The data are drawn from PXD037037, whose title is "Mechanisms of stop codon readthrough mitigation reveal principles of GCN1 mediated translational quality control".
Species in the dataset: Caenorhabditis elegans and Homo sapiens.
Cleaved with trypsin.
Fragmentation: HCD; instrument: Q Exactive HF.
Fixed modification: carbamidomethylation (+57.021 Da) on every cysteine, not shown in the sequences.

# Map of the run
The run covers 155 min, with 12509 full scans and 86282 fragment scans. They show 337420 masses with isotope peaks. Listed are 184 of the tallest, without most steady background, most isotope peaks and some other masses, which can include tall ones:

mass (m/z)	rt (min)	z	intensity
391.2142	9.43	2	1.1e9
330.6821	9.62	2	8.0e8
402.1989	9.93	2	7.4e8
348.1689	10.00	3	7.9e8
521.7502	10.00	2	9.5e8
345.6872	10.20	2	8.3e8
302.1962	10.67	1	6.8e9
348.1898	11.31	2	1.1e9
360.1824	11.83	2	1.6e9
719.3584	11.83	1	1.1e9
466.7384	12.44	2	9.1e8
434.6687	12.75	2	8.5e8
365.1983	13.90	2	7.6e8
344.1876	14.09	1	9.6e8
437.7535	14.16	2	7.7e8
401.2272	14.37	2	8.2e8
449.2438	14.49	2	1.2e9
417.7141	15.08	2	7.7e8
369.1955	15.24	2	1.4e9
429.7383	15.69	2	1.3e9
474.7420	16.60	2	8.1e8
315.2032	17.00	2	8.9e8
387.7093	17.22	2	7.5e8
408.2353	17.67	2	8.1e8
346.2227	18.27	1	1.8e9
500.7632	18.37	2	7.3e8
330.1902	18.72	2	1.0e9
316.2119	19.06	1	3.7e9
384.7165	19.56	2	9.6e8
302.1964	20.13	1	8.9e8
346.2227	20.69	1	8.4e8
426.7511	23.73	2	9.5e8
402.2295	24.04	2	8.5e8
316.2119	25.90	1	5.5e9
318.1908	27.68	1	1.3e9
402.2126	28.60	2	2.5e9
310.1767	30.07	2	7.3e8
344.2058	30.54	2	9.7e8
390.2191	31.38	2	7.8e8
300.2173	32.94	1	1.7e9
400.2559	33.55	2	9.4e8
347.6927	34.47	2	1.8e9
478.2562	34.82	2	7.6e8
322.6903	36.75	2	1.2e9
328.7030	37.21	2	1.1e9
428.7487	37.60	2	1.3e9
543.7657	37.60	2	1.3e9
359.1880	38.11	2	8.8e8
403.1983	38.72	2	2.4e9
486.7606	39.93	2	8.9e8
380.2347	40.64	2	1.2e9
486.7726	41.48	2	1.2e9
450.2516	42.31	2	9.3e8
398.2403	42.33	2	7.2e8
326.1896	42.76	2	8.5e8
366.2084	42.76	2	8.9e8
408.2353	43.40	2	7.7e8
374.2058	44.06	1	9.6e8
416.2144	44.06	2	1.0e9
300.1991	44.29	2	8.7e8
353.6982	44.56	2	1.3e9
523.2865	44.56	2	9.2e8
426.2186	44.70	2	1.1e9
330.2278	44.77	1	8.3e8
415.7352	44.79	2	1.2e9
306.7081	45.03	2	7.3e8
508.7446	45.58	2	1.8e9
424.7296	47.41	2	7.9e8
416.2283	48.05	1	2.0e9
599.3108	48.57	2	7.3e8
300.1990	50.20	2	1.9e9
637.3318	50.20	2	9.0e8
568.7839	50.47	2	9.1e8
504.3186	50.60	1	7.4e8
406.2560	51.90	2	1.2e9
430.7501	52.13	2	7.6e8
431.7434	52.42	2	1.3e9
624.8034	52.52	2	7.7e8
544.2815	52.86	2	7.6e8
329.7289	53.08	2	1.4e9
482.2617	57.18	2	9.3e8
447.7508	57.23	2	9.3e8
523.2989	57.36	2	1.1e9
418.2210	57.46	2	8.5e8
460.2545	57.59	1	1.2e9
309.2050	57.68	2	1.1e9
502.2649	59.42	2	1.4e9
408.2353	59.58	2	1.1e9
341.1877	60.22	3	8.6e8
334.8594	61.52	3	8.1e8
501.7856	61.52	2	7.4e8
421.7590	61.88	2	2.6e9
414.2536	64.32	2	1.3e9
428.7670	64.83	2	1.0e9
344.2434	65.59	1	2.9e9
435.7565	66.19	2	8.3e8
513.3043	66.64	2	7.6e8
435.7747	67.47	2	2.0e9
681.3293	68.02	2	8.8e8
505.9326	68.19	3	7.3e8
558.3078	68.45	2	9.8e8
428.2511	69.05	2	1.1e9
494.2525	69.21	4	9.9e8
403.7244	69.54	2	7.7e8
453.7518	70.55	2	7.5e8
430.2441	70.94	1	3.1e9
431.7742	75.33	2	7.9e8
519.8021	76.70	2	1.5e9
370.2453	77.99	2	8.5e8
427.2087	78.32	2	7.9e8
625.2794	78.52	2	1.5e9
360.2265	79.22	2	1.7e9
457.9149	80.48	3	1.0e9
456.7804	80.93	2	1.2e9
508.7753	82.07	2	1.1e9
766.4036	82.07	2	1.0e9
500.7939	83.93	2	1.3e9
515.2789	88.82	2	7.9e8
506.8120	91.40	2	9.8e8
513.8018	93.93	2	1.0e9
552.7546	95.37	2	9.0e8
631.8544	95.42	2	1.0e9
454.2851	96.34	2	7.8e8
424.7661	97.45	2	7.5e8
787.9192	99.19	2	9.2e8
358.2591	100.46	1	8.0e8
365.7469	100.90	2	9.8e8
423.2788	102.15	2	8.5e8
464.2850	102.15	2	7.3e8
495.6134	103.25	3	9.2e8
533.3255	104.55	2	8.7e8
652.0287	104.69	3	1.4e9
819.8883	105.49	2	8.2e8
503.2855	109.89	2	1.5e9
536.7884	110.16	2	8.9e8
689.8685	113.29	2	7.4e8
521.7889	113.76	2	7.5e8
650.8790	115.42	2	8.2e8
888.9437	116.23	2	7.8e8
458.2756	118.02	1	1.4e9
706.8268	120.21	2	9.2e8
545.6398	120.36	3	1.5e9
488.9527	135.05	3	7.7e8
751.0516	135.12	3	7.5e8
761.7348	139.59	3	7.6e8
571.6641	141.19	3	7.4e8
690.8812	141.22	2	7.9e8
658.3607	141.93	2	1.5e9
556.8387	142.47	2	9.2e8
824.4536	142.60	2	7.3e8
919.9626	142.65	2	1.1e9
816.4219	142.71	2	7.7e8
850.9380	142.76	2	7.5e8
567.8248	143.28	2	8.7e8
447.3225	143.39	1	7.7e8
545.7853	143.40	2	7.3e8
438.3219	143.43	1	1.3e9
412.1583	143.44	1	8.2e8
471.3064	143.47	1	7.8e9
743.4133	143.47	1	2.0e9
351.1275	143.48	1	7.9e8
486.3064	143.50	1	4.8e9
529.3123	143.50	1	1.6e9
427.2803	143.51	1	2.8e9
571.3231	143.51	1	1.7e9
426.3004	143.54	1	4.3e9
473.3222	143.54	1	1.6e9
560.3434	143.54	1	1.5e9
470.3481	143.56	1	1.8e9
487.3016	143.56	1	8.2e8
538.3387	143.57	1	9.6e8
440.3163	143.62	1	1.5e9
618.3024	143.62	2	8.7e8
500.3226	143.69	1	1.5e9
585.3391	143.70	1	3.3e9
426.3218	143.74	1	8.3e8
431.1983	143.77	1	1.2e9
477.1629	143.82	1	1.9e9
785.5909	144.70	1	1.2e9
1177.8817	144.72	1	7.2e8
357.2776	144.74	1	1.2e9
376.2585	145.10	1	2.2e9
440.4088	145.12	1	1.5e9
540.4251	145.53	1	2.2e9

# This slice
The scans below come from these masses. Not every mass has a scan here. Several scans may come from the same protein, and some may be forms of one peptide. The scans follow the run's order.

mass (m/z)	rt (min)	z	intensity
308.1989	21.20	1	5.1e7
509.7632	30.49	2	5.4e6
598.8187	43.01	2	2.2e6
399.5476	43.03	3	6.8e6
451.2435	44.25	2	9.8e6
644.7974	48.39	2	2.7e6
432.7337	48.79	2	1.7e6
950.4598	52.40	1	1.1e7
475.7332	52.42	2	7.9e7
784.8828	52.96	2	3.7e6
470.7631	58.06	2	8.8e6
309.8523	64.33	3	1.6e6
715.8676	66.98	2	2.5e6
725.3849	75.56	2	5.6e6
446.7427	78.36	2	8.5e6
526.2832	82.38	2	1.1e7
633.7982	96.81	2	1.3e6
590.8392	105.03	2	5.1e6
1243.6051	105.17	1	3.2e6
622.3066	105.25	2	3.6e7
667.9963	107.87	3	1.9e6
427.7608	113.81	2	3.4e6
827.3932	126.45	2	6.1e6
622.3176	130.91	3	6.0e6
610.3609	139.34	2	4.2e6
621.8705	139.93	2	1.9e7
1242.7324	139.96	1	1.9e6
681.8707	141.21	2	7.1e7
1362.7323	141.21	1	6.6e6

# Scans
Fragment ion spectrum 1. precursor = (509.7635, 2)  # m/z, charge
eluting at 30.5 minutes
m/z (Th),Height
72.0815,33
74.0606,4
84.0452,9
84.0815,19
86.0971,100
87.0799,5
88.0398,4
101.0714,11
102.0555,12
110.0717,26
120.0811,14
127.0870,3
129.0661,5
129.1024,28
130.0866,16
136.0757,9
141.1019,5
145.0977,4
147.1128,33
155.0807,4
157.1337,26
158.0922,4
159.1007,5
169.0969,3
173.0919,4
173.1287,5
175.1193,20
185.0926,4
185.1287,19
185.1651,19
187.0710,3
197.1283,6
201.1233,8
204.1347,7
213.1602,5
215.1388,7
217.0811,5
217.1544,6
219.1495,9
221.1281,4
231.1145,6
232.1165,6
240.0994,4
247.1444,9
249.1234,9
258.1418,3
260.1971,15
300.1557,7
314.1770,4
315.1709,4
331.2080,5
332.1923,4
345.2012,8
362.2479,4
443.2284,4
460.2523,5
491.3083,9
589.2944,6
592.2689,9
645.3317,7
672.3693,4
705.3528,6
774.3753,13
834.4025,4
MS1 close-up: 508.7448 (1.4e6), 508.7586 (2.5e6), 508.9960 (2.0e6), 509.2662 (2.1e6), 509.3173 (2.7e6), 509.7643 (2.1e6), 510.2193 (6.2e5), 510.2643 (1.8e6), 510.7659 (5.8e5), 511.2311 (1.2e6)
Assignment: LAEISSENR
Certainty: 0.85
Competing matches: none found
Source protein: Phorbol-ester/DAG-type domain-containing protein (citk-1, Q9XVH4)
Identified fragments: 175.1193 is y1, 592.2689 is y5, 705.3528 is y6, 834.4025 is y7, 185.1287 is b2, 158.0922 is y1-NH3, 157.1337 is a2, 84.0452 is imm. E-H2O, 86.0971 is imm. L/I, 102.0555 is imm. E

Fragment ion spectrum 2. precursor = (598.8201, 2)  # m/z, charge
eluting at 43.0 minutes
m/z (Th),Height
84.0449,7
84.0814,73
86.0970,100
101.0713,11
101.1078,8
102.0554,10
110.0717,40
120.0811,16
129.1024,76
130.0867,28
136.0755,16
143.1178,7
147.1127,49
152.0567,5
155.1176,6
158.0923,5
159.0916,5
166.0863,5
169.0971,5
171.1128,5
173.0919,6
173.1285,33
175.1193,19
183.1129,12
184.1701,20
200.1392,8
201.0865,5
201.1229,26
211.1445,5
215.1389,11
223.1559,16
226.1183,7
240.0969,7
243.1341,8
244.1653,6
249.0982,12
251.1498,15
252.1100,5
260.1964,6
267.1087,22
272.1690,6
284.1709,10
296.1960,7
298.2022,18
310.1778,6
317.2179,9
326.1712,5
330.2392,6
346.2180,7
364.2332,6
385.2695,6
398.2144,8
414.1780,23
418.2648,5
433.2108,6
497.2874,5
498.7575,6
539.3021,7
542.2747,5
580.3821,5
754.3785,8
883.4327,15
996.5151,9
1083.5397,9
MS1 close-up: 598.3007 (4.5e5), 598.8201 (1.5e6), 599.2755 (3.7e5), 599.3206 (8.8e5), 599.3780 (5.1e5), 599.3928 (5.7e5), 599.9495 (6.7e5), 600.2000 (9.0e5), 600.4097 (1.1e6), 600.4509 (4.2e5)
Assignment: ISLEEQVNHK
Certainty: 0.99
Competing matches: none found
Source protein: Lipid droplet-associated hydrolase (CELE_F26A3.1, Q93595)
Identified fragments: 147.1127 is y1, 284.1709 is y2, 398.2144 is y3, 497.2874 is y4, 754.3785 is y6, 883.4327 is y7, 996.5151 is y8, 498.7575 is y8++, 1083.5397 is y9, 542.2747 is y9++, 201.1229 is b2, 129.1024 is y1-H2O, 130.0867 is y1-NH3, 433.2108 is y7-H2O++, 183.1129 is b2-H2O, 296.1960 is b3-H2O, 173.1285 is a2, 215.1389 is internal LE-CO, 243.1341 is internal LE, 252.1100 is internal NH, 84.0449 is imm. E-H2O, 84.0814 is imm. K-NH3, 86.0970 is imm. L/I, 101.0713 is imm. Q, 101.1078 is imm. K, 102.0554 is imm. E, 110.0717 is imm. H

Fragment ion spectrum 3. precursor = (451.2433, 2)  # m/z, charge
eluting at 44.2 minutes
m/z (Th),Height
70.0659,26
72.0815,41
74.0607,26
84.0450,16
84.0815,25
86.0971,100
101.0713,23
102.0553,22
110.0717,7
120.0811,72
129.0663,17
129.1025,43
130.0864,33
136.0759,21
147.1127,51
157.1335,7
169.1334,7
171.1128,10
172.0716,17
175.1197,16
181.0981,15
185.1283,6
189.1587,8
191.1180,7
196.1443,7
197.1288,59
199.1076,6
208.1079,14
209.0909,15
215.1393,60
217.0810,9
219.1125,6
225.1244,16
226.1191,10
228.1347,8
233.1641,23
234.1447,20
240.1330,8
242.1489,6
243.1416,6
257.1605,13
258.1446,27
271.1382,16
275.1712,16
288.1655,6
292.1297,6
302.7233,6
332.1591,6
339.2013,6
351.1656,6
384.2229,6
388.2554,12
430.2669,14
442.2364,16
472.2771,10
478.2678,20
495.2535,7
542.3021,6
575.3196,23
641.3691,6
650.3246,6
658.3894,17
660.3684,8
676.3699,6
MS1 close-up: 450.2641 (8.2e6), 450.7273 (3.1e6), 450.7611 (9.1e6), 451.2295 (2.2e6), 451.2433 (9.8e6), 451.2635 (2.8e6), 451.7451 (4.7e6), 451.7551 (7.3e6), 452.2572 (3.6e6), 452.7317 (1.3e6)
Assignment: QPTPPFSK
Certainty: 0.99
Competing matches: none found
Source protein: Delta(3,5)-Delta(2,4)-dienoyl-CoA isomerase, mitochondrial (CELE_F58A6.1, Q20959)
Identified fragments: 147.1127 is y1, 234.1447 is y2, 478.2678 is y4, 575.3196 is y5, 288.1655 is y5++, 676.3699 is y6, 226.1191 is b2, 129.1025 is y1-H2O, 130.0864 is y1-NH3, 208.1079 is b2-H2O, 209.0909 is b2-NH3, 650.3246 is b6-H2O, 101.0713 is a1, 442.2364 is precursor-H2O++, 332.1591 is internal PFS, 70.0659 is imm. P, 74.0607 is imm. T, 84.0450 is imm. Q-NH3, 84.0815 is imm. K-NH3, 120.0811 is imm. F

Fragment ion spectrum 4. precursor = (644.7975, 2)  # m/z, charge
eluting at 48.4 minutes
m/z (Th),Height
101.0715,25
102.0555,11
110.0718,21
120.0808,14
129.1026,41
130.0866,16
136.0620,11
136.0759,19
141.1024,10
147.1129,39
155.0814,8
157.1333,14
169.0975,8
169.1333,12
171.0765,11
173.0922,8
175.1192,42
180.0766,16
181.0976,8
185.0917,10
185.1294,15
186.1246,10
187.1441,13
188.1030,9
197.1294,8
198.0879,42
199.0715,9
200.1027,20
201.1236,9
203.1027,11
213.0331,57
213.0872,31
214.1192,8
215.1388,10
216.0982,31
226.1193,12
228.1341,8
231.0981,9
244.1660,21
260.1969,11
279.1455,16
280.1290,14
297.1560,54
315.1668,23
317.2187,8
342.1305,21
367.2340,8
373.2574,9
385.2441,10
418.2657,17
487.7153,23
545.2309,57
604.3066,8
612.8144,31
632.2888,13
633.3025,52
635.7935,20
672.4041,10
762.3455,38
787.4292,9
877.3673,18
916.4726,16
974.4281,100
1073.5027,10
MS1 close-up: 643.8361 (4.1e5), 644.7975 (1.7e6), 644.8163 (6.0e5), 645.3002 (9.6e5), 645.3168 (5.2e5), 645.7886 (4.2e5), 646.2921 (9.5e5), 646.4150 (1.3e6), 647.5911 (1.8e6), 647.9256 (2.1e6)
Assignment: QSVPDEPMTER
Certainty: 0.99
Competing matches: none found
Source protein: Gamma-secretase subunit aph-1 (aph-1, O45876)
Identified fragments: 175.1192 is y1, 633.3025 is y5, 762.3455 is y6, 877.3673 is y7, 974.4281 is y8, 487.7153 is y8++, 1073.5027 is y9, 216.0982 is b2, 315.1668 is b3, 198.0879 is b2-H2O, 199.0715 is b2-NH3, 297.1560 is b3-H2O, 101.0715 is a1, 188.1030 is a2, 635.7935 is precursor-H2O++, 342.1305 is internal PDE, 102.0555 is imm. E
Likely also present: M[Oxidation]PQEDEAVVVR [z=2] - 373.2574 is y3, 672.4041 is y6, 787.4292 is y7, 916.4726 is y8

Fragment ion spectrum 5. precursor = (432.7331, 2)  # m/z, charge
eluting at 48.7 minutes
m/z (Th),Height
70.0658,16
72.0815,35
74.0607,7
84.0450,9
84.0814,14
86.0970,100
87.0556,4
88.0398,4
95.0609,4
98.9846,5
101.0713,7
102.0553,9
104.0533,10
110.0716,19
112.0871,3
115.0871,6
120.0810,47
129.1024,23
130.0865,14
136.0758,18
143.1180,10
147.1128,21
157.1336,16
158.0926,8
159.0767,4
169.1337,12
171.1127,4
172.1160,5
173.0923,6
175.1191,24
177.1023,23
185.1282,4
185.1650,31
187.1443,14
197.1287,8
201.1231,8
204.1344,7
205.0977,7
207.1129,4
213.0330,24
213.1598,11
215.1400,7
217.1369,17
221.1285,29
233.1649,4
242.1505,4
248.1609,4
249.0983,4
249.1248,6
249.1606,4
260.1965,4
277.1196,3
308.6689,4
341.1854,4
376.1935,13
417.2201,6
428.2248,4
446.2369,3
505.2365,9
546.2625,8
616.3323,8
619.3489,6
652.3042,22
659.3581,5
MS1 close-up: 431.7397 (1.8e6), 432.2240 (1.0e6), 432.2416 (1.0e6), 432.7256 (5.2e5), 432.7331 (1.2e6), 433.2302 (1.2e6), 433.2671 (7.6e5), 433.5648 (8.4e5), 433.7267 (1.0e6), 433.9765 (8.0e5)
Assignment: VLFEGSGR
Certainty: 0.95
Competing matches: none found
Source protein: AP-1 complex subunit mu-1-I (unc-101, P35602)
Identified fragments: 175.1191 is y1, 376.1935 is y4, 505.2365 is y5, 652.3042 is y6, 213.1598 is b2, 158.0926 is y1-NH3, 185.1650 is a2, 72.0815 is imm. V, 84.0450 is imm. E-H2O, 86.0970 is imm. L/I, 102.0553 is imm. E, 112.0871 is imm. R-NH3, 120.0810 is imm. F

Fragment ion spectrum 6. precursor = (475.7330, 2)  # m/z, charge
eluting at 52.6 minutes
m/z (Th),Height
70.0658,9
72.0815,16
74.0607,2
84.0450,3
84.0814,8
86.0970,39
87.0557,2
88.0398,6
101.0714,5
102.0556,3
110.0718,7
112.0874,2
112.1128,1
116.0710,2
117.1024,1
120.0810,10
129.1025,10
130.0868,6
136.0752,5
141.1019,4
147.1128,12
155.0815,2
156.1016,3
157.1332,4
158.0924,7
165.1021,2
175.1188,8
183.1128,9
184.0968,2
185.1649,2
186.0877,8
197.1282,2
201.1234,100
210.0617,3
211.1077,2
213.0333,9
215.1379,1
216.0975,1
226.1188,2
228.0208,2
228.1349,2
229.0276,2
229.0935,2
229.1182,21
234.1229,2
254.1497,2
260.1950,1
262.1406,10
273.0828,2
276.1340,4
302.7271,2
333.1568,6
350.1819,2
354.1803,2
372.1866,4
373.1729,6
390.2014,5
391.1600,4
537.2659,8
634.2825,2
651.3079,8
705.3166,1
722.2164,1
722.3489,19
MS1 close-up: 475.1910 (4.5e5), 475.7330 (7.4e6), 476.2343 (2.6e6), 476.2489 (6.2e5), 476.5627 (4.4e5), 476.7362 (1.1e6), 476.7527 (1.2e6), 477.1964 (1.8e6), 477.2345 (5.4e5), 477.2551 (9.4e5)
Assignment: DLANFQDK
Certainty: 0.99
Competing matches: none found
Source protein: Calnexin (cnx-1, P34652)
Identified fragments: 147.1128 is y1, 262.1406 is y2, 390.2014 is y3, 537.2659 is y4, 651.3079 is y5, 722.3489 is y6, 229.1182 is b2, 129.1025 is y1-H2O, 130.0868 is y1-NH3, 372.1866 is y3-H2O, 373.1729 is y3-NH3, 634.2825 is y5-NH3, 705.3166 is y6-NH3, 211.1077 is b2-H2O, 88.0398 is a1, 201.1234 is a2, 158.0924 is internal AN-CO, 186.0877 is internal AN, 276.1340 is internal FQ, 333.1568 is internal ANF, 391.1600 is internal FQD, 84.0450 is imm. Q-NH3, 84.0814 is imm. K-NH3, 86.0970 is imm. L/I, 87.0557 is imm. N, 101.0714 is imm. Q, 120.0810 is imm. F

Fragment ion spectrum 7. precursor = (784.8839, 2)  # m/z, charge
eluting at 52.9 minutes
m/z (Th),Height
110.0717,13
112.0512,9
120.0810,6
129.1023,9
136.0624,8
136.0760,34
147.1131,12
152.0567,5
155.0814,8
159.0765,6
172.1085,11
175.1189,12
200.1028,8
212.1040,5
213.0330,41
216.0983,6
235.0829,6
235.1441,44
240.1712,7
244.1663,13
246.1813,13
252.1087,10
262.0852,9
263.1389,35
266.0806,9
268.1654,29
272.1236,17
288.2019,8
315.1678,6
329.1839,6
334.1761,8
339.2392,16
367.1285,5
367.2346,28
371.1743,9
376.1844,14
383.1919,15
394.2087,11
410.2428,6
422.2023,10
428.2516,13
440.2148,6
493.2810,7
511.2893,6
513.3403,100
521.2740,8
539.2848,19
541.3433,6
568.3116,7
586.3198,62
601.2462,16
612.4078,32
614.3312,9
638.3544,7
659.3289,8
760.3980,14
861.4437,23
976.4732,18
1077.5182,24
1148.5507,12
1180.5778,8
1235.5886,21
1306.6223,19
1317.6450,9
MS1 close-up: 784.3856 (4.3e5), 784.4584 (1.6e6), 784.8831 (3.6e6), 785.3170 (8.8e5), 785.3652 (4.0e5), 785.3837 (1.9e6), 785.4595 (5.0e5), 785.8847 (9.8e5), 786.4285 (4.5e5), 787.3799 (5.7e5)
Assignment: VYASATDTGANTEIR
Certainty: 0.99
Competing matches: none found
Source protein: Trafficking protein particle complex subunit 3 homolog (trpp-3, P34605)
Identified fragments: 175.1189 is y1, 288.2019 is y2, 760.3980 is y7, 861.4437 is y8, 976.4732 is y9, 1077.5182 is y10, 1148.5507 is y11, 1235.5886 is y12, 1306.6223 is y13, 263.1389 is b2, 334.1761 is b3, 614.3312 is y5-H2O, 235.1441 is a2, 136.0760 is imm. Y

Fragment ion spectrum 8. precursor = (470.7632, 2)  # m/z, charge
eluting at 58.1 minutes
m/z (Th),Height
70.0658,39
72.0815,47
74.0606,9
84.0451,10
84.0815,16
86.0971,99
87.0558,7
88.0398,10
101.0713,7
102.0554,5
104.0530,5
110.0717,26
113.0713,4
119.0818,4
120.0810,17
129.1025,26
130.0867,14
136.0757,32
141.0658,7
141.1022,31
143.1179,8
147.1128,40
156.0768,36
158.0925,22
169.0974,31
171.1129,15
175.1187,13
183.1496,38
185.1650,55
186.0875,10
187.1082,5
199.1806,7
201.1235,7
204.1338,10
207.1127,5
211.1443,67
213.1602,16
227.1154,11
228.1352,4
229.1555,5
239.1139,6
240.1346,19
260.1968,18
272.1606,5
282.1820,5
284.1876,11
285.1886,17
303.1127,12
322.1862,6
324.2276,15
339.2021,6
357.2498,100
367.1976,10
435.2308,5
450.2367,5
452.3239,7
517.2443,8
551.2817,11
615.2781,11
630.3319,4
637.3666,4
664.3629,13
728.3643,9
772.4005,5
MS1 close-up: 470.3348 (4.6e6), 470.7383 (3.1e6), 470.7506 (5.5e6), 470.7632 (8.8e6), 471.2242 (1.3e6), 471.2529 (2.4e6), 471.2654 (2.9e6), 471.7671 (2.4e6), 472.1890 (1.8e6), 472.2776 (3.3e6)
Assignment: VLITM[Oxidation]YGK
Certainty: 0.99
Competing matches: none found
Source protein: Phosphoethanolamine N-methyltransferase 2 (pmt-2, Q22993)
Identified fragments: 147.1128 is y1, 204.1338 is y2, 367.1976 is y3, 615.2781 is y5, 728.3643 is y6, 213.1602 is b2, 129.1025 is y1-H2O, 130.0867 is y1-NH3, 187.1082 is y2-NH3, 450.2367 is y4-CH4SO, 551.2817 is y5-CH4SO, 664.3629 is y6-CH4SO, 185.1650 is a2, 72.0815 is imm. V, 74.0606 is imm. T, 84.0815 is imm. K-NH3, 86.0971 is imm. L/I, 104.0530 is imm. M, 136.0757 is imm. Y

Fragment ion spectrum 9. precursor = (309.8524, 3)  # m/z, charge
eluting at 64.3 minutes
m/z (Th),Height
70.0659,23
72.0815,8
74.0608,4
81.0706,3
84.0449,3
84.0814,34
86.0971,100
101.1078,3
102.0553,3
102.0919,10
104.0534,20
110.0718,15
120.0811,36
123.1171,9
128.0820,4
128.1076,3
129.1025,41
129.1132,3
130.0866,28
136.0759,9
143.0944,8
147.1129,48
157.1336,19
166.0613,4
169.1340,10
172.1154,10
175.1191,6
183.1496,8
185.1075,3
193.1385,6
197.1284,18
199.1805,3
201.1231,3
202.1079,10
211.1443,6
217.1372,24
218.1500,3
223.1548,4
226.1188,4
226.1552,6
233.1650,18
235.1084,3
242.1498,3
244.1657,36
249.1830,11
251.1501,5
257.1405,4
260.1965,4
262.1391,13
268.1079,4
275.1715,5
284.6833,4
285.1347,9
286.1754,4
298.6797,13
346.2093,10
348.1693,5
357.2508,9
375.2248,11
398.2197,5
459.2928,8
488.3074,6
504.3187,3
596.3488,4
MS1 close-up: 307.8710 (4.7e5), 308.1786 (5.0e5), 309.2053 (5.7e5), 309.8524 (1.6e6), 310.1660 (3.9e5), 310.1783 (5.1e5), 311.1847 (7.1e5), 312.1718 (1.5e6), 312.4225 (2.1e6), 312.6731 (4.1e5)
Assignment: ALFHLAGAK
Certainty: 0.99
Competing matches: none found
Source protein: 15-oxoprostaglandin 13-reductase (CELE_F39B2.3, O45496)
Identified fragments: 147.1129 is y1, 74.0608 is y1++, 218.1500 is y2, 275.1715 is y3, 346.2093 is y4, 459.2928 is y5, 596.3488 is y6, 298.6797 is y6++, 286.1754 is y8+++, 129.1025 is y1-H2O, 130.0866 is y1-NH3, 201.1231 is y2-NH3, 157.1336 is a2, 242.1498 is internal LAG, 398.2197 is internal LFH, 84.0814 is imm. K-NH3, 86.0971 is imm. L/I, 101.1078 is imm. K, 110.0718 is imm. H, 120.0811 is imm. F

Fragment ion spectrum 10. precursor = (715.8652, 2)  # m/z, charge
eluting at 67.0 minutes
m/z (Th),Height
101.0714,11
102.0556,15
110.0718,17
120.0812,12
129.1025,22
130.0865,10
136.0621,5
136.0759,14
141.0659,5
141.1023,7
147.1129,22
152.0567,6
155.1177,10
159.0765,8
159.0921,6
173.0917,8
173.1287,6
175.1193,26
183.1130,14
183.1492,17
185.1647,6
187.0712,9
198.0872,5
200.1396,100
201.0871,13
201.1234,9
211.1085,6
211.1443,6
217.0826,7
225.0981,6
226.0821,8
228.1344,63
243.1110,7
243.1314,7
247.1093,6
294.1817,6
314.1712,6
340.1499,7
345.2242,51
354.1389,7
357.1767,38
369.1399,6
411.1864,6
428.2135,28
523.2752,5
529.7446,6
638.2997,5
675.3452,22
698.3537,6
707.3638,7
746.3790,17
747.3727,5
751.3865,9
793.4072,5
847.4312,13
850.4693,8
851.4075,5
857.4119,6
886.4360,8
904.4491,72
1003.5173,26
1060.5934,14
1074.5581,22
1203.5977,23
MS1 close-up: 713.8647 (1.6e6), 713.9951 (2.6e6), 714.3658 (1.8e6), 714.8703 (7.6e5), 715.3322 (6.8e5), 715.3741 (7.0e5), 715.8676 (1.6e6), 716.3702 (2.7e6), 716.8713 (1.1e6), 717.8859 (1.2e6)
Assignment: NIEAVGTAGSADGIR
Certainty: 0.99
Competing matches: none found
Source protein: 15-oxoprostaglandin 13-reductase (CELE_F39B2.3, O45496)
Identified fragments: 175.1193 is y1, 345.2242 is y3, 675.3452 is y7, 746.3790 is y8, 847.4312 is y9, 904.4491 is y10, 1003.5173 is y11, 1074.5581 is y12, 1203.5977 is y13, 228.1344 is b2, 357.1767 is b3, 428.2135 is b4, 886.4360 is y10-H2O, 211.1085 is b2-NH3, 340.1499 is b3-NH3, 411.1864 is b4-NH3, 200.1396 is a2, 141.0659 is internal GT-H2O, 159.0765 is internal GT, 173.0917 is internal TA, 187.0712 is internal AD, 201.0871 is internal EA, 314.1712 is internal IEA, 102.0556 is imm. E

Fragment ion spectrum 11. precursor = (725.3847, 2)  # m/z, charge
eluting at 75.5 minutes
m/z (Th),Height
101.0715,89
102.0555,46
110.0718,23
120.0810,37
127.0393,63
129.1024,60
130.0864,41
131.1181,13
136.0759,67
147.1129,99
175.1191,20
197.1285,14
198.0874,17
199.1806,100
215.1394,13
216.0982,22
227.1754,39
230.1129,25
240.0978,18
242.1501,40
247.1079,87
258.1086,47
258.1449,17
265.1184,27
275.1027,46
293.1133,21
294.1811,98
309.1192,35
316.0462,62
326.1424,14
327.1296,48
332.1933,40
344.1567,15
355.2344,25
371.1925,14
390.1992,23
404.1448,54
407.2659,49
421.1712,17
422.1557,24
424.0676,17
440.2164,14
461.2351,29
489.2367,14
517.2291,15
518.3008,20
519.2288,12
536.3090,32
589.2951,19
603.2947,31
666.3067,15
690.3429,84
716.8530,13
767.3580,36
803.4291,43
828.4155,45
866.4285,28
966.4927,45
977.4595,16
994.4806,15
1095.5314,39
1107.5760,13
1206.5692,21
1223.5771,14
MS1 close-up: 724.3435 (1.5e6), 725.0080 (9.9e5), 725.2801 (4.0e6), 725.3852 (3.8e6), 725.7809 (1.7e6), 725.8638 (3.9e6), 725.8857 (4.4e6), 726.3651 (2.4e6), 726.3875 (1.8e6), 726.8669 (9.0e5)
Assignment: ILQEYITQEGQK
Certainty: 0.99
Competing matches: none found
Source protein: AP-1 complex subunit mu-1-I (unc-101, P35602)
Identified fragments: 147.1129 is y1, 332.1933 is y3, 461.2351 is y4, 589.2951 is y5, 690.3429 is y6, 803.4291 is y7, 966.4927 is y8, 1095.5314 is y9, 227.1754 is b2, 355.2344 is b3, 129.1024 is y1-H2O, 130.0864 is y1-NH3, 258.1449 is y2-NH3, 1206.5692 is y10-NH3, 603.2947 is y10-H2O++, 199.1806 is a2, 371.1925 is internal LQE, 421.1712 is internal QEY, 101.0715 is imm. Q, 102.0555 is imm. E, 136.0759 is imm. Y

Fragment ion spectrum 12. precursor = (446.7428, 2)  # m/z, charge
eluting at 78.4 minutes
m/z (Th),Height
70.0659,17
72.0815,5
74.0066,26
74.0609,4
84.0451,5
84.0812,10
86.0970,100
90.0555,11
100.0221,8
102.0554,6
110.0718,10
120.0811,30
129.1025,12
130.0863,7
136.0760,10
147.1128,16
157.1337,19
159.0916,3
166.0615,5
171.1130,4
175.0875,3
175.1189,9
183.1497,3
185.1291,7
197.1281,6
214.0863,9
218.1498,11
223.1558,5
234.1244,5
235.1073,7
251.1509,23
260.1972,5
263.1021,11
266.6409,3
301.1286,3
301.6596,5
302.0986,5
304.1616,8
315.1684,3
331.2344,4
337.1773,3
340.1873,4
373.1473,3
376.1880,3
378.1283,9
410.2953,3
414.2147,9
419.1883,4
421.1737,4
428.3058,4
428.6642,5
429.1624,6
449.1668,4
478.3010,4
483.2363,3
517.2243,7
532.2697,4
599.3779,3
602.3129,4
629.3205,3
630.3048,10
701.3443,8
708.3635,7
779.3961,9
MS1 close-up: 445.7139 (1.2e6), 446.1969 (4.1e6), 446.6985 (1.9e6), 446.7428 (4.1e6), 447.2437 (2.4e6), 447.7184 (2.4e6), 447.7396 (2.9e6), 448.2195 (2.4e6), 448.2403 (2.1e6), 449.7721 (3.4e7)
Assignment: LADDFLAK
Certainty: 0.99
Competing matches: none found
Source protein: Trafficking protein particle complex subunit 3 homolog (trpp-3, P34605)
Identified fragments: 147.1128 is y1, 218.1498 is y2, 331.2344 is y3, 478.3010 is y4, 708.3635 is y6, 779.3961 is y7, 185.1291 is b2, 129.1025 is y1-H2O, 130.0863 is y1-NH3, 157.1337 is a2, 302.0986 is internal ADD, 376.1880 is internal DFL, 378.1283 is internal DDF, 449.1668 is internal ADDF, 84.0812 is imm. K-NH3, 86.0970 is imm. L/I, 120.0811 is imm. F

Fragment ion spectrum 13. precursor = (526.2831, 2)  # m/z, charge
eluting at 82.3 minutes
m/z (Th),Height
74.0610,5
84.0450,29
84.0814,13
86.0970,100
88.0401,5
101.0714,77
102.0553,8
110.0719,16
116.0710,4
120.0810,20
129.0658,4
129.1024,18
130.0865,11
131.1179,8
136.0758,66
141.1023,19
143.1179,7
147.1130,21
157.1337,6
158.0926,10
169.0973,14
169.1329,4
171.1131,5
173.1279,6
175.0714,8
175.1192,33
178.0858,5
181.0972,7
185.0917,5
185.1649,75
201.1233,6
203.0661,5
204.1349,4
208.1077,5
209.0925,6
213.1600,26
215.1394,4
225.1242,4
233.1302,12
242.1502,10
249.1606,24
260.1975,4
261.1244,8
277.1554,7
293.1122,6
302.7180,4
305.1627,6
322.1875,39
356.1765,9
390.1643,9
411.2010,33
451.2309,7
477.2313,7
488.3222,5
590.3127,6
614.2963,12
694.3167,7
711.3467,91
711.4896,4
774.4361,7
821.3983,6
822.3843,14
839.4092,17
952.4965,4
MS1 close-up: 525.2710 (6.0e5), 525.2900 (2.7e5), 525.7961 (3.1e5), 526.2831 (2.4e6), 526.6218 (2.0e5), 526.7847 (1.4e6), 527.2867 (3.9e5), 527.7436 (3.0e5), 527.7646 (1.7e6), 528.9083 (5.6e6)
Assignment: VLQPYEFR
Certainty: 0.99
Competing matches: none found
Source protein: RNA helicase (C24H12.4, O17157)
Identified fragments: 175.1192 is y1, 322.1875 is y2, 451.2309 is y3, 614.2963 is y4, 711.3467 is y5, 356.1765 is y5++, 839.4092 is y6, 952.4965 is y7, 213.1600 is b2, 158.0926 is y1-NH3, 305.1627 is y2-NH3, 694.3167 is y5-NH3, 821.3983 is y6-H2O, 822.3843 is y6-NH3, 411.2010 is y6-H2O++, 185.1649 is a2, 233.1302 is internal PY-CO, 242.1502 is internal LQ, 261.1244 is internal PY, 293.1122 is internal YE, 390.1643 is internal PYE, 84.0450 is imm. E-H2O, 86.0970 is imm. L/I, 101.0714 is imm. Q, 102.0553 is imm. E, 120.0810 is imm. F, 136.0758 is imm. Y

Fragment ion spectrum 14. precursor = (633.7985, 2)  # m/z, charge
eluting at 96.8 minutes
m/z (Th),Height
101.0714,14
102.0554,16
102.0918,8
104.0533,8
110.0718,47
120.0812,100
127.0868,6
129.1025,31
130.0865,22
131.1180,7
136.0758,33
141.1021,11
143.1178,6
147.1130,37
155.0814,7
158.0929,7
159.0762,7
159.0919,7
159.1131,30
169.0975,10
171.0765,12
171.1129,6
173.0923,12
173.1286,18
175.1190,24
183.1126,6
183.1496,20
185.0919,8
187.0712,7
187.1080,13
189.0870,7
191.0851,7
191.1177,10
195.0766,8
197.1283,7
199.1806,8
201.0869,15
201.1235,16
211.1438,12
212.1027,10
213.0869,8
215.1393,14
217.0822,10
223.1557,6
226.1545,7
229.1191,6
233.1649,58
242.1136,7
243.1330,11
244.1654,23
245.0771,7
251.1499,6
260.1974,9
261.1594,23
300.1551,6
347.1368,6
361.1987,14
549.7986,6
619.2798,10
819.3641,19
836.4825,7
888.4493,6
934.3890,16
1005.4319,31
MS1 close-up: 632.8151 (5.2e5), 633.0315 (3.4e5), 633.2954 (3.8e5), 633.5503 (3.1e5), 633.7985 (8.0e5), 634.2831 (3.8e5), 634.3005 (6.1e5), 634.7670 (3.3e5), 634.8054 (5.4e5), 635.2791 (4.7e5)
Assignment: LFADAEEEWR as its M+1 isotope
Certainty: 0.99
Competing matches: none found
Source protein: Vesicle-fusing ATPase (nsf-1, Q94392)
Identified fragments: 175.1190 is y1, 361.1987 is y2, 619.2798 is y4, 819.3641 is y6, 934.3890 is y7, 1005.4319 is y8, 261.1594 is b2, 158.0929 is y1-NH3, 233.1649 is a2, 102.0554 is imm. E, 120.0812 is imm. F, 159.0919 is imm. W

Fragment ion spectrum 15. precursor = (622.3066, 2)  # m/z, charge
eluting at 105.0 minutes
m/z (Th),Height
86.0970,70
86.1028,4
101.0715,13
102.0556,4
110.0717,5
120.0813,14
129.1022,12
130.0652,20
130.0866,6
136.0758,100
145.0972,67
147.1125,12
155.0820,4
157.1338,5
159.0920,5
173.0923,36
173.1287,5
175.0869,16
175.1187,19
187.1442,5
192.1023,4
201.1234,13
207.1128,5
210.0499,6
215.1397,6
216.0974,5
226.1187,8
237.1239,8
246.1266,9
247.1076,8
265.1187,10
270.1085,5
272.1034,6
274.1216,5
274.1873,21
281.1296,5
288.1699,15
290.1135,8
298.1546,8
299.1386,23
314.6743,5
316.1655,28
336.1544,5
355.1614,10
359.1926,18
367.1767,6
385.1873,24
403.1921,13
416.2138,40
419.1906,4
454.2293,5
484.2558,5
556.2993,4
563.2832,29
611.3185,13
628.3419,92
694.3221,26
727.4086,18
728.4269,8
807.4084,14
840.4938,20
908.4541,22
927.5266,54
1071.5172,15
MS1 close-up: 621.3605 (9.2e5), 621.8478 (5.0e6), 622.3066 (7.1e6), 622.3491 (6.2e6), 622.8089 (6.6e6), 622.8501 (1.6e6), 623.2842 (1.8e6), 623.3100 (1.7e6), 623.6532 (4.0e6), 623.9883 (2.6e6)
Assignment: TAYTIMFGPDK
Certainty: 0.99
Competing matches: none found
Source protein: Calnexin (cnx-1, P34652)
Identified fragments: 147.1125 is y1, 359.1926 is y3, 416.2138 is y4, 563.2832 is y5, 694.3221 is y6, 807.4084 is y7, 908.4541 is y8, 1071.5172 is y9, 173.0923 is b2, 336.1544 is b3, 129.1022 is y1-H2O, 130.0866 is y1-NH3, 155.0820 is b2-H2O, 419.1906 is b4-H2O, 145.0972 is a2, 187.1442 is internal TI-CO, 215.1397 is internal TI, 237.1239 is internal YT-CO, 247.1076 is internal YT-H2O, 265.1187 is internal YT, 270.1085 is internal GPD, 86.0970 is imm. L/I, 120.0813 is imm. F, 136.0758 is imm. Y

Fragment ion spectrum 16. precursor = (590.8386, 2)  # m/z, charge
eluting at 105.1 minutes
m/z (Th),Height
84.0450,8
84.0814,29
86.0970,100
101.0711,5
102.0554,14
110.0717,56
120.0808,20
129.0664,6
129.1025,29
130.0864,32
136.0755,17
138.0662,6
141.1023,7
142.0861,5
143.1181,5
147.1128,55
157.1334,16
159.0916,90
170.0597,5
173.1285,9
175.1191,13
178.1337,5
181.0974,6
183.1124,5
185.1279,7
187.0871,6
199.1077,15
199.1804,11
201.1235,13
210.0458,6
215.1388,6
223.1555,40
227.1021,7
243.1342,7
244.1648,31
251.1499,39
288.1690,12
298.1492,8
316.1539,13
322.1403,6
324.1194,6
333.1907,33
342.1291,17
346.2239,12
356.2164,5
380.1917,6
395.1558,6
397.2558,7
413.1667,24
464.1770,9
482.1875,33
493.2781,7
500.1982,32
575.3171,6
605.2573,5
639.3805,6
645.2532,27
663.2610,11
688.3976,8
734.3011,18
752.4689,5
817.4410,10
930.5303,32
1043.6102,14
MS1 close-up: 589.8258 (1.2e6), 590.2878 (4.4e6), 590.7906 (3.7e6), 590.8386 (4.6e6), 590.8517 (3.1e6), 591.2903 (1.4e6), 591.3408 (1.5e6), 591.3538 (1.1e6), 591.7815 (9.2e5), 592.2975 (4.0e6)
Assignment: HLLELIESAR
Certainty: 0.99
Competing matches: none found
Source protein: Vesicle-fusing ATPase (nsf-1, Q94392)
Identified fragments: 175.1191 is y1, 333.1907 is y3, 575.3171 is y5, 688.3976 is y6, 817.4410 is y7, 930.5303 is y8, 1043.6102 is y9, 251.1499 is b2, 493.2781 is b4, 346.2239 is b3-H2O, 223.1555 is a2, 356.2164 is internal LLE, 84.0450 is imm. E-H2O, 86.0970 is imm. L/I, 102.0554 is imm. E, 110.0717 is imm. H

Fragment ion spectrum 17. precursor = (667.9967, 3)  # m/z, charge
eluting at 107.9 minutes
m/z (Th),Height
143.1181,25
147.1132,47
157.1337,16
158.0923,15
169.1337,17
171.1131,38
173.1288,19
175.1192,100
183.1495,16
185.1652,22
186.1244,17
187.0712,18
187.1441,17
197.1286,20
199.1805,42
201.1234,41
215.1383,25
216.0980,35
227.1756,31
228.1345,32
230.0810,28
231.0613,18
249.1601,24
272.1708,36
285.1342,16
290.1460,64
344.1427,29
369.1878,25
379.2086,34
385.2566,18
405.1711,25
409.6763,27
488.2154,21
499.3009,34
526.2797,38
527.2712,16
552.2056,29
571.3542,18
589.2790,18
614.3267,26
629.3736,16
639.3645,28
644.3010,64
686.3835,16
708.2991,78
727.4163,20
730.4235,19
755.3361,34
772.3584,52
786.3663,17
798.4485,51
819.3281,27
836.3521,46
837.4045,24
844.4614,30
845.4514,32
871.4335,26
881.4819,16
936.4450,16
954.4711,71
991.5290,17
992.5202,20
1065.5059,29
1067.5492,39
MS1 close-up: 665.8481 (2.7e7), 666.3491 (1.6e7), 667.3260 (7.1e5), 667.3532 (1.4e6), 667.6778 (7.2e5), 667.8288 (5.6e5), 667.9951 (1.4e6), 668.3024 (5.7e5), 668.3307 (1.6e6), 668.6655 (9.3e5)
Assignment: LQHFIEEGLVQGVM[Oxidation]DDR
Certainty: 0.99
Competing matches: none found
Source protein: DDRGK domain-containing protein 1 (ufbp-1, P34623)
Identified fragments: 175.1192 is y1, 290.1460 is y2, 405.1711 is y3, 552.2056 is y4, 708.2991 is y6, 836.3521 is y7, 379.2086 is b3, 526.2797 is b4, 639.3645 is b5, 954.4711 is b8, 1067.5492 is b9, 158.0923 is y1-NH3, 644.3010 is y6-CH4SO, 772.3584 is y7-CH4SO, 819.3281 is y7-NH3, 409.6763 is y7-H2O++, 936.4450 is b8-H2O
Likely also present: DDLFNTNAGIVR [z=2] - 231.0613 is b2, 344.1427 is b3, 629.3736 is y6, 730.4235 is y7, 844.4614 is y8, 991.5290 is y9

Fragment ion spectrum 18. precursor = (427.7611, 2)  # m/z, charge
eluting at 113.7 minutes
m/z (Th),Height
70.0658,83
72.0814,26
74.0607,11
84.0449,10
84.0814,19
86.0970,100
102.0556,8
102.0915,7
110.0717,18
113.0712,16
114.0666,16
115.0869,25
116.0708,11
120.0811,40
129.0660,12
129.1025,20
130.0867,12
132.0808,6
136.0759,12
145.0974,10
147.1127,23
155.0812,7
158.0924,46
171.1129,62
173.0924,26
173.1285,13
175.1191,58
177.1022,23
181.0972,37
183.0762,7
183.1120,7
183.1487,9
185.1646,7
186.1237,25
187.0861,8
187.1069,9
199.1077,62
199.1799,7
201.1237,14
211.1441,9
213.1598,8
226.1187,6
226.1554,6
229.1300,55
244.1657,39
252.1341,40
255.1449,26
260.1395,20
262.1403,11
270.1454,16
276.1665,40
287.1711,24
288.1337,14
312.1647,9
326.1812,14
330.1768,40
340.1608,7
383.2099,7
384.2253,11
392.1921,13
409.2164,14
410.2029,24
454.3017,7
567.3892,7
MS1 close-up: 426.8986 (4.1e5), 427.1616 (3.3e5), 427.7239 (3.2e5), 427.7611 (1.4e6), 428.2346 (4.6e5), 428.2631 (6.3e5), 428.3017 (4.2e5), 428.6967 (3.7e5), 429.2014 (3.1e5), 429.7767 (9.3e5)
Assignment: TWLPLPK
Certainty: 0.90
Competing matches: none found
Source protein: Elongation factor-like 1 (CELE_K10C3.5, O17944)
Identified fragments: 147.1127 is y1, 244.1657 is y2, 454.3017 is y4, 567.3892 is y5, 288.1337 is b2, 129.1025 is y1-H2O, 130.0867 is y1-NH3, 226.1554 is y2-H2O, 383.2099 is b3-H2O, 74.0607 is a1, 260.1395 is a2, 70.0658 is imm. P, 84.0814 is imm. K-NH3, 86.0970 is imm. L/I

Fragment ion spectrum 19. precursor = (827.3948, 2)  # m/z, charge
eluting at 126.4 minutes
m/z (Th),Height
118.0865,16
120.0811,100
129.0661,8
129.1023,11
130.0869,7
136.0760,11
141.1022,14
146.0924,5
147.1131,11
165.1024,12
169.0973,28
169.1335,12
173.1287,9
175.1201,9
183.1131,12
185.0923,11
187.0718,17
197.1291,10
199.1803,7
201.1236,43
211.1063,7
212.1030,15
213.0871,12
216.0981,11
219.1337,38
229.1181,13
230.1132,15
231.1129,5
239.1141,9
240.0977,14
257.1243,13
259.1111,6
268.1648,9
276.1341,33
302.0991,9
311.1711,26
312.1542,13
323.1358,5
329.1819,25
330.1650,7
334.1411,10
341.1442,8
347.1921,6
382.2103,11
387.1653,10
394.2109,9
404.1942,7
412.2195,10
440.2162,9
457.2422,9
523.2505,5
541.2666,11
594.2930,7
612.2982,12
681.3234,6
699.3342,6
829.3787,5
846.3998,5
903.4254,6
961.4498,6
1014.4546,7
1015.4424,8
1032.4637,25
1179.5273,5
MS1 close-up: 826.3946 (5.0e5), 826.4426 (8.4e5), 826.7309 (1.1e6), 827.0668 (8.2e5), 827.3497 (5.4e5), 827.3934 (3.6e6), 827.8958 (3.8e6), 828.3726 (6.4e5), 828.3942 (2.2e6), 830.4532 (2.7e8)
Assignment: APVNTESFGEFQQTV
Certainty: 0.99
Competing matches: none found
Source protein: Thioredoxin reductase-like selenoprotein T homolog selt-1.1 (selt-1.1, Q9U3N5)
Identified fragments: 118.0865 is y1, 219.1337 is y2, 347.1921 is y3, 169.0973 is b2, 268.1648 is b3, 382.2103 is b4, 612.2982 is b6, 699.3342 is b7, 846.3998 is b8, 903.4254 is b9, 1032.4637 is b10, 1179.5273 is b11, 201.1236 is y2-H2O, 329.1819 is y3-H2O, 330.1650 is y3-NH3, 457.2422 is y4-H2O, 594.2930 is b6-H2O, 681.3234 is b7-H2O, 829.3787 is b8-NH3, 1014.4546 is b10-H2O, 1015.4424 is b10-NH3, 141.1022 is a2, 169.1335 is internal PV-CO, 187.0718 is internal GE, 197.1291 is internal PV, 212.1030 is internal QT-H2O, 216.0981 is internal NT, 230.1132 is internal QT, 257.1243 is internal QQ, 276.1341 is internal FQ, 311.1711 is internal PVN, 334.1411 is internal FGE, 404.1942 is internal FQQ, 412.2195 is internal PVNT, 120.0811 is imm. F

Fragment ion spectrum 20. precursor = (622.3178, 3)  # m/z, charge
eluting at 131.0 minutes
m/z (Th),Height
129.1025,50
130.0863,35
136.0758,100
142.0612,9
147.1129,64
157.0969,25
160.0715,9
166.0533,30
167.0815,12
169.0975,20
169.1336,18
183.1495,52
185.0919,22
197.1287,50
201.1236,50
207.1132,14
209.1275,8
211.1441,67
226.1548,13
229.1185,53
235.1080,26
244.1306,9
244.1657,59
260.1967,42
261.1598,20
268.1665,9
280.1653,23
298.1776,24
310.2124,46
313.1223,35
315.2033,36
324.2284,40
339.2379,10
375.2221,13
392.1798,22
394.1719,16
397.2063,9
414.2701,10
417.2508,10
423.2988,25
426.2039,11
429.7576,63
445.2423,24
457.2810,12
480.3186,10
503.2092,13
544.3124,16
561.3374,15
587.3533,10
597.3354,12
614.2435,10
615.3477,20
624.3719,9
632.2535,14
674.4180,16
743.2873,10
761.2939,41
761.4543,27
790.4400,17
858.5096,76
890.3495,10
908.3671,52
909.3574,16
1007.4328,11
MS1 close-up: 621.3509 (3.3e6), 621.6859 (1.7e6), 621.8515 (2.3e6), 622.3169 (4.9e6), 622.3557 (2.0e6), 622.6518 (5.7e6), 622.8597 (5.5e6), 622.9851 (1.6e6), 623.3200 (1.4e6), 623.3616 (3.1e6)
Assignment: GSDDKEEFVPSLFVAPK
Certainty: 0.99
Competing matches: none found
Source protein: Calnexin (cnx-1, P34652)
Identified fragments: 147.1129 is y1, 244.1657 is y2, 315.2033 is y3, 414.2701 is y4, 561.3374 is y5, 674.4180 is y6, 761.4543 is y7, 858.5096 is y8, 429.7576 is y8++, 503.2092 is b5, 632.2535 is b6, 761.2939 is b7, 908.3671 is b8, 1007.4328 is b9, 129.1025 is y1-H2O, 130.0863 is y1-NH3, 226.1548 is y2-H2O, 298.1776 is y3-NH3, 544.3124 is y5-NH3, 614.2435 is b6-H2O, 743.2873 is b7-H2O, 890.3495 is b8-H2O, 268.1665 is internal VAP, 445.2423 is internal PSLF, 615.3477 is internal PSLFVA

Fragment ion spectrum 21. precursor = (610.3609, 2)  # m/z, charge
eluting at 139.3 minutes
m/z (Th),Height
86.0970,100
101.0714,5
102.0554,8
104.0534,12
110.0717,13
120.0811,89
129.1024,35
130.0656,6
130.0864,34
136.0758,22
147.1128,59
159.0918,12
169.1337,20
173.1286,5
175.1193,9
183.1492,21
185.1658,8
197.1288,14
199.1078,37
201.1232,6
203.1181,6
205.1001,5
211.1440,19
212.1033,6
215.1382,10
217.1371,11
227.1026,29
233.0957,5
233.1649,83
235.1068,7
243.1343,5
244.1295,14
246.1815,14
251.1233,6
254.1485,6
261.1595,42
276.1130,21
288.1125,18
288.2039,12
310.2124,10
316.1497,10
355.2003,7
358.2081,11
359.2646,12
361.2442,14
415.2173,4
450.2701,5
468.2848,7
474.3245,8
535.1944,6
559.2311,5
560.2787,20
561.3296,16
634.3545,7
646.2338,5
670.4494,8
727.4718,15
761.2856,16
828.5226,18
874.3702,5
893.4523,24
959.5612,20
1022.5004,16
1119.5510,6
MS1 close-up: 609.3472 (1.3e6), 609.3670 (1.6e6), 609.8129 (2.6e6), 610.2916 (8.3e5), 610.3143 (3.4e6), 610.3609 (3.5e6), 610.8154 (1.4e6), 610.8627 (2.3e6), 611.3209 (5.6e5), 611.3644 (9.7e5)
Assignment: LFMTGPVITIK
Certainty: 0.99
Competing matches: none found
Source protein: RNA helicase (C24H12.4, O17157)
Identified fragments: 147.1128 is y1, 361.2442 is y3, 474.3245 is y4, 670.4494 is y6, 727.4718 is y7, 828.5226 is y8, 959.5612 is y9, 261.1595 is b2, 129.1024 is y1-H2O, 130.0864 is y1-NH3, 233.1649 is a2, 169.1337 is internal PV-CO, 197.1288 is internal PV, 205.1001 is internal MT-CO, 215.1382 is internal IT, 233.0957 is internal MT, 254.1485 is internal GPV, 310.2124 is internal PVI, 355.2003 is internal TGPV, 86.0970 is imm. L/I, 104.0534 is imm. M, 120.0811 is imm. F

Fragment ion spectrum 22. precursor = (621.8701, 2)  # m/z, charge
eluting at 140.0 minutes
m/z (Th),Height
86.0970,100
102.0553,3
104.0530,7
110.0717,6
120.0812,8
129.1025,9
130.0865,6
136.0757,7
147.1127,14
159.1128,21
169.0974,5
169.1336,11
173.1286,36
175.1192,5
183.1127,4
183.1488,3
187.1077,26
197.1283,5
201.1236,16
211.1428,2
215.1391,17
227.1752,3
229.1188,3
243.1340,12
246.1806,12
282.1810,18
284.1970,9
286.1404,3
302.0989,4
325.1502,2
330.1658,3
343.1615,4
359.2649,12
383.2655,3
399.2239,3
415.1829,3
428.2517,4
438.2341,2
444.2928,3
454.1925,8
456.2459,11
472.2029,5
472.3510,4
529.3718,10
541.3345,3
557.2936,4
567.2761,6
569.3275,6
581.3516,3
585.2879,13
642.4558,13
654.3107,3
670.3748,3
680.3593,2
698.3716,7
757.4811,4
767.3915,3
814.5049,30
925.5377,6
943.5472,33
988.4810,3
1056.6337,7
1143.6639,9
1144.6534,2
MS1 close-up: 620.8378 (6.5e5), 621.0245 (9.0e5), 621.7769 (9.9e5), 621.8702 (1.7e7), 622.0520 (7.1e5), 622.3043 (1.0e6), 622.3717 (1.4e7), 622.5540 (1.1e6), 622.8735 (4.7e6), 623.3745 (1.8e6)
Assignment: VSIEGDLGLIVK
Certainty: 0.99
Competing matches: none found
Source protein: Calnexin (cnx-1, P34652)
Identified fragments: 147.1127 is y1, 246.1806 is y2, 359.2649 is y3, 472.3510 is y4, 529.3718 is y5, 642.4558 is y6, 757.4811 is y7, 814.5049 is y8, 943.5472 is y9, 1056.6337 is y10, 1143.6639 is y11, 187.1077 is b2, 129.1025 is y1-H2O, 130.0865 is y1-NH3, 925.5377 is y9-H2O, 169.0974 is b2-H2O, 282.1810 is b3-H2O, 159.1128 is a2, 173.1286 is internal SI-CO, 183.1127 is internal SI-H2O, 201.1236 is internal SI, 215.1391 is internal IE-CO, 227.1752 is internal LI, 229.1188 is internal DL, 243.1340 is internal IE, 284.1970 is internal LGL, 286.1404 is internal GDL, 302.0989 is internal EGD, 330.1658 is internal SIE, 343.1615 is internal GDLG, 383.2655 is internal GLIV, 399.2239 is internal DLGL, 415.1829 is internal IEGD, 86.0970 is imm. L/I, 102.0553 is imm. E

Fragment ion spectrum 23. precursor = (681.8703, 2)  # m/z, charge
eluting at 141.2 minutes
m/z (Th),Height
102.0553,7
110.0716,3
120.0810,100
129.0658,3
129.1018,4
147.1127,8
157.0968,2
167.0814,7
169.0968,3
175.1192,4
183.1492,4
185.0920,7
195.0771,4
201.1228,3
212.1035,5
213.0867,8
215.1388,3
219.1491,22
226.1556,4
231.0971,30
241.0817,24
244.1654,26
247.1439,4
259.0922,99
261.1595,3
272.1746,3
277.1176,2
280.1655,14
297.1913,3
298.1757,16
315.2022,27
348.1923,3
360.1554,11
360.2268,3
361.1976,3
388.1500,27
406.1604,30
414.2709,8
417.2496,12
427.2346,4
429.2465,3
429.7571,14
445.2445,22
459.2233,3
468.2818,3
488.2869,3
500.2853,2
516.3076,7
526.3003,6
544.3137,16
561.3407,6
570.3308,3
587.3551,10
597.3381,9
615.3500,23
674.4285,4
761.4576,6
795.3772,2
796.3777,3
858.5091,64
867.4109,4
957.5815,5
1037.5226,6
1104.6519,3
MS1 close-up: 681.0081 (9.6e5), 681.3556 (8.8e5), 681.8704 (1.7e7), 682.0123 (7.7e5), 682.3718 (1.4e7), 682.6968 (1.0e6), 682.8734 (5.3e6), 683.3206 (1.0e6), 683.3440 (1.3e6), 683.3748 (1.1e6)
Against scan 20, the neutral mass is about 502.21 Da lighter. The peaks in common include scan 20's y2, y3, y4, y5, y6, y7, y8 and y8++. Shifted by that mass: scan 20's b7 to 259.0922 (b2 here), b8 to 406.1604 (b3 here).
Assignment: EEFVPSLFVAPK
Certainty: 0.99
Competing matches: none found
Source protein: Calnexin (cnx-1, P34652)
Identified fragments: 147.1127 is y1, 244.1654 is y2, 315.2022 is y3, 414.2709 is y4, 561.3407 is y5, 674.4285 is y6, 761.4576 is y7, 858.5091 is y8, 429.7571 is y8++, 957.5815 is y9, 1104.6519 is y10, 259.0922 is b2, 406.1604 is b3, 129.1018 is y1-H2O, 226.1556 is y2-H2O, 297.1913 is y3-H2O, 298.1757 is y3-NH3, 544.3137 is y5-NH3, 241.0817 is b2-H2O, 388.1500 is b3-H2O, 102.0553 is a1, 231.0971 is a2, 157.0968 is internal PS-CO, 167.0814 is internal PS-H2O, 169.0968 is internal AP, 185.0920 is internal PS, 201.1228 is internal SL, 219.1491 is internal FV-CO, 247.1439 is internal FV, 261.1595 is internal LF, 277.1176 is internal EF, 348.1923 is internal SLF, 360.2268 is internal LFV, 445.2445 is internal PSLF, 615.3500 is internal PSLFVA, 120.0810 is imm. F

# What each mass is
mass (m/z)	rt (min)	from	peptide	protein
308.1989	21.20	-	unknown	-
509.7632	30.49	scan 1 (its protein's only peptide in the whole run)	LAEISSENR	citk-1 (rests on one peptide)
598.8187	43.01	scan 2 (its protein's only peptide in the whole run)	ISLEEQVNHK	Lipid droplet-associated hydrolase (Q93595) (rests on one peptide)
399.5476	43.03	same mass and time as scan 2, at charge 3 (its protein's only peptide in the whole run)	ISLEEQVNHK	Lipid droplet-associated hydrolase (Q93595) (rests on one peptide)
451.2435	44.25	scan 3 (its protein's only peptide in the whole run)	QPTPPFSK	Delta(3,5)-Delta(2,4)-dienoyl-CoA isomerase, mitochondrial (Q20959) (rests on one peptide)
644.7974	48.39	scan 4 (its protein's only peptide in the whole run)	QSVPDEPMTER	aph-1 (rests on one peptide)
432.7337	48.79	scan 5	VLFEGSGR	unc-101
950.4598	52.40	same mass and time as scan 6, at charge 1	DLANFQDK	cnx-1
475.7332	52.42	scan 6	DLANFQDK	cnx-1
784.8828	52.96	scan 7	VYASATDTGANTEIR	trpp-3
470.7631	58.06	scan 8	VLITM[Oxidation]YGK	pmt-2
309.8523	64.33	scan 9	ALFHLAGAK	15-oxoprostaglandin 13-reductase (O45496)
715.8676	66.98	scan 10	NIEAVGTAGSADGIR	15-oxoprostaglandin 13-reductase (O45496)
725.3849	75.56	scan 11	ILQEYITQEGQK	unc-101
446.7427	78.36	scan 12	LADDFLAK	trpp-3
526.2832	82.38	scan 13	VLQPYEFR	C24H12.4
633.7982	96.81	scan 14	LFADAEEEWR as its M+1 isotope	nsf-1
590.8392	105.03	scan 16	HLLELIESAR	nsf-1
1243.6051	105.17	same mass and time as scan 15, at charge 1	TAYTIMFGPDK	cnx-1
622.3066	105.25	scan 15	TAYTIMFGPDK	cnx-1
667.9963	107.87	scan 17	LQHFIEEGLVQGVM[Oxidation]DDR	ufbp-1
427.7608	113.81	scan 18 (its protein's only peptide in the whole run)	TWLPLPK	Elongation factor-like 1 (O17944) (rests on one peptide)
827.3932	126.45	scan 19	APVNTESFGEFQQTV	selt-1.1
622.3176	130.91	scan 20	GSDDKEEFVPSLFVAPK	cnx-1
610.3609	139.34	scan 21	LFMTGPVITIK	C24H12.4
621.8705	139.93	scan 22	VSIEGDLGLIVK	cnx-1
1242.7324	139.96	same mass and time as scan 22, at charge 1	VSIEGDLGLIVK	cnx-1
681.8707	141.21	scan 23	EEFVPSLFVAPK	cnx-1
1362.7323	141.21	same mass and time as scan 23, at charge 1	EEFVPSLFVAPK	cnx-1

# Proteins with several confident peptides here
- Scans 5 and 11: 2 peptides of AP-1 complex subunit mu-1-I (unc-101, P35602). These scans cover residues 130-141 and 217-224 of its 422 residues.
- Scans 6, 15, 20, 22 and 23: 5 peptides of Calnexin (cnx-1, P34652). These scans cover residues 36-52, 104-115 and 167-185 of its 619 residues.
- Scans 7 and 12: 2 peptides of Trafficking protein particle complex subunit 3 homolog (trpp-3, P34605). These scans cover residues 56-63 and 150-164 of its 181 residues.
- Scans 9 and 10: 2 peptides of 15-oxoprostaglandin 13-reductase (CELE_F39B2.3, O45496). These scans cover residues 137-145 and 171-185 of its 328 residues.
- Scans 13 and 21: 2 peptides of RNA helicase (C24H12.4, O17157). These scans cover residues 288-298 and 502-509 of its 634 residues.
- Scans 14 and 16: 2 peptides of Vesicle-fusing ATPase (nsf-1, Q94392). These scans cover residues 382-391 and 791-800 of its 824 residues.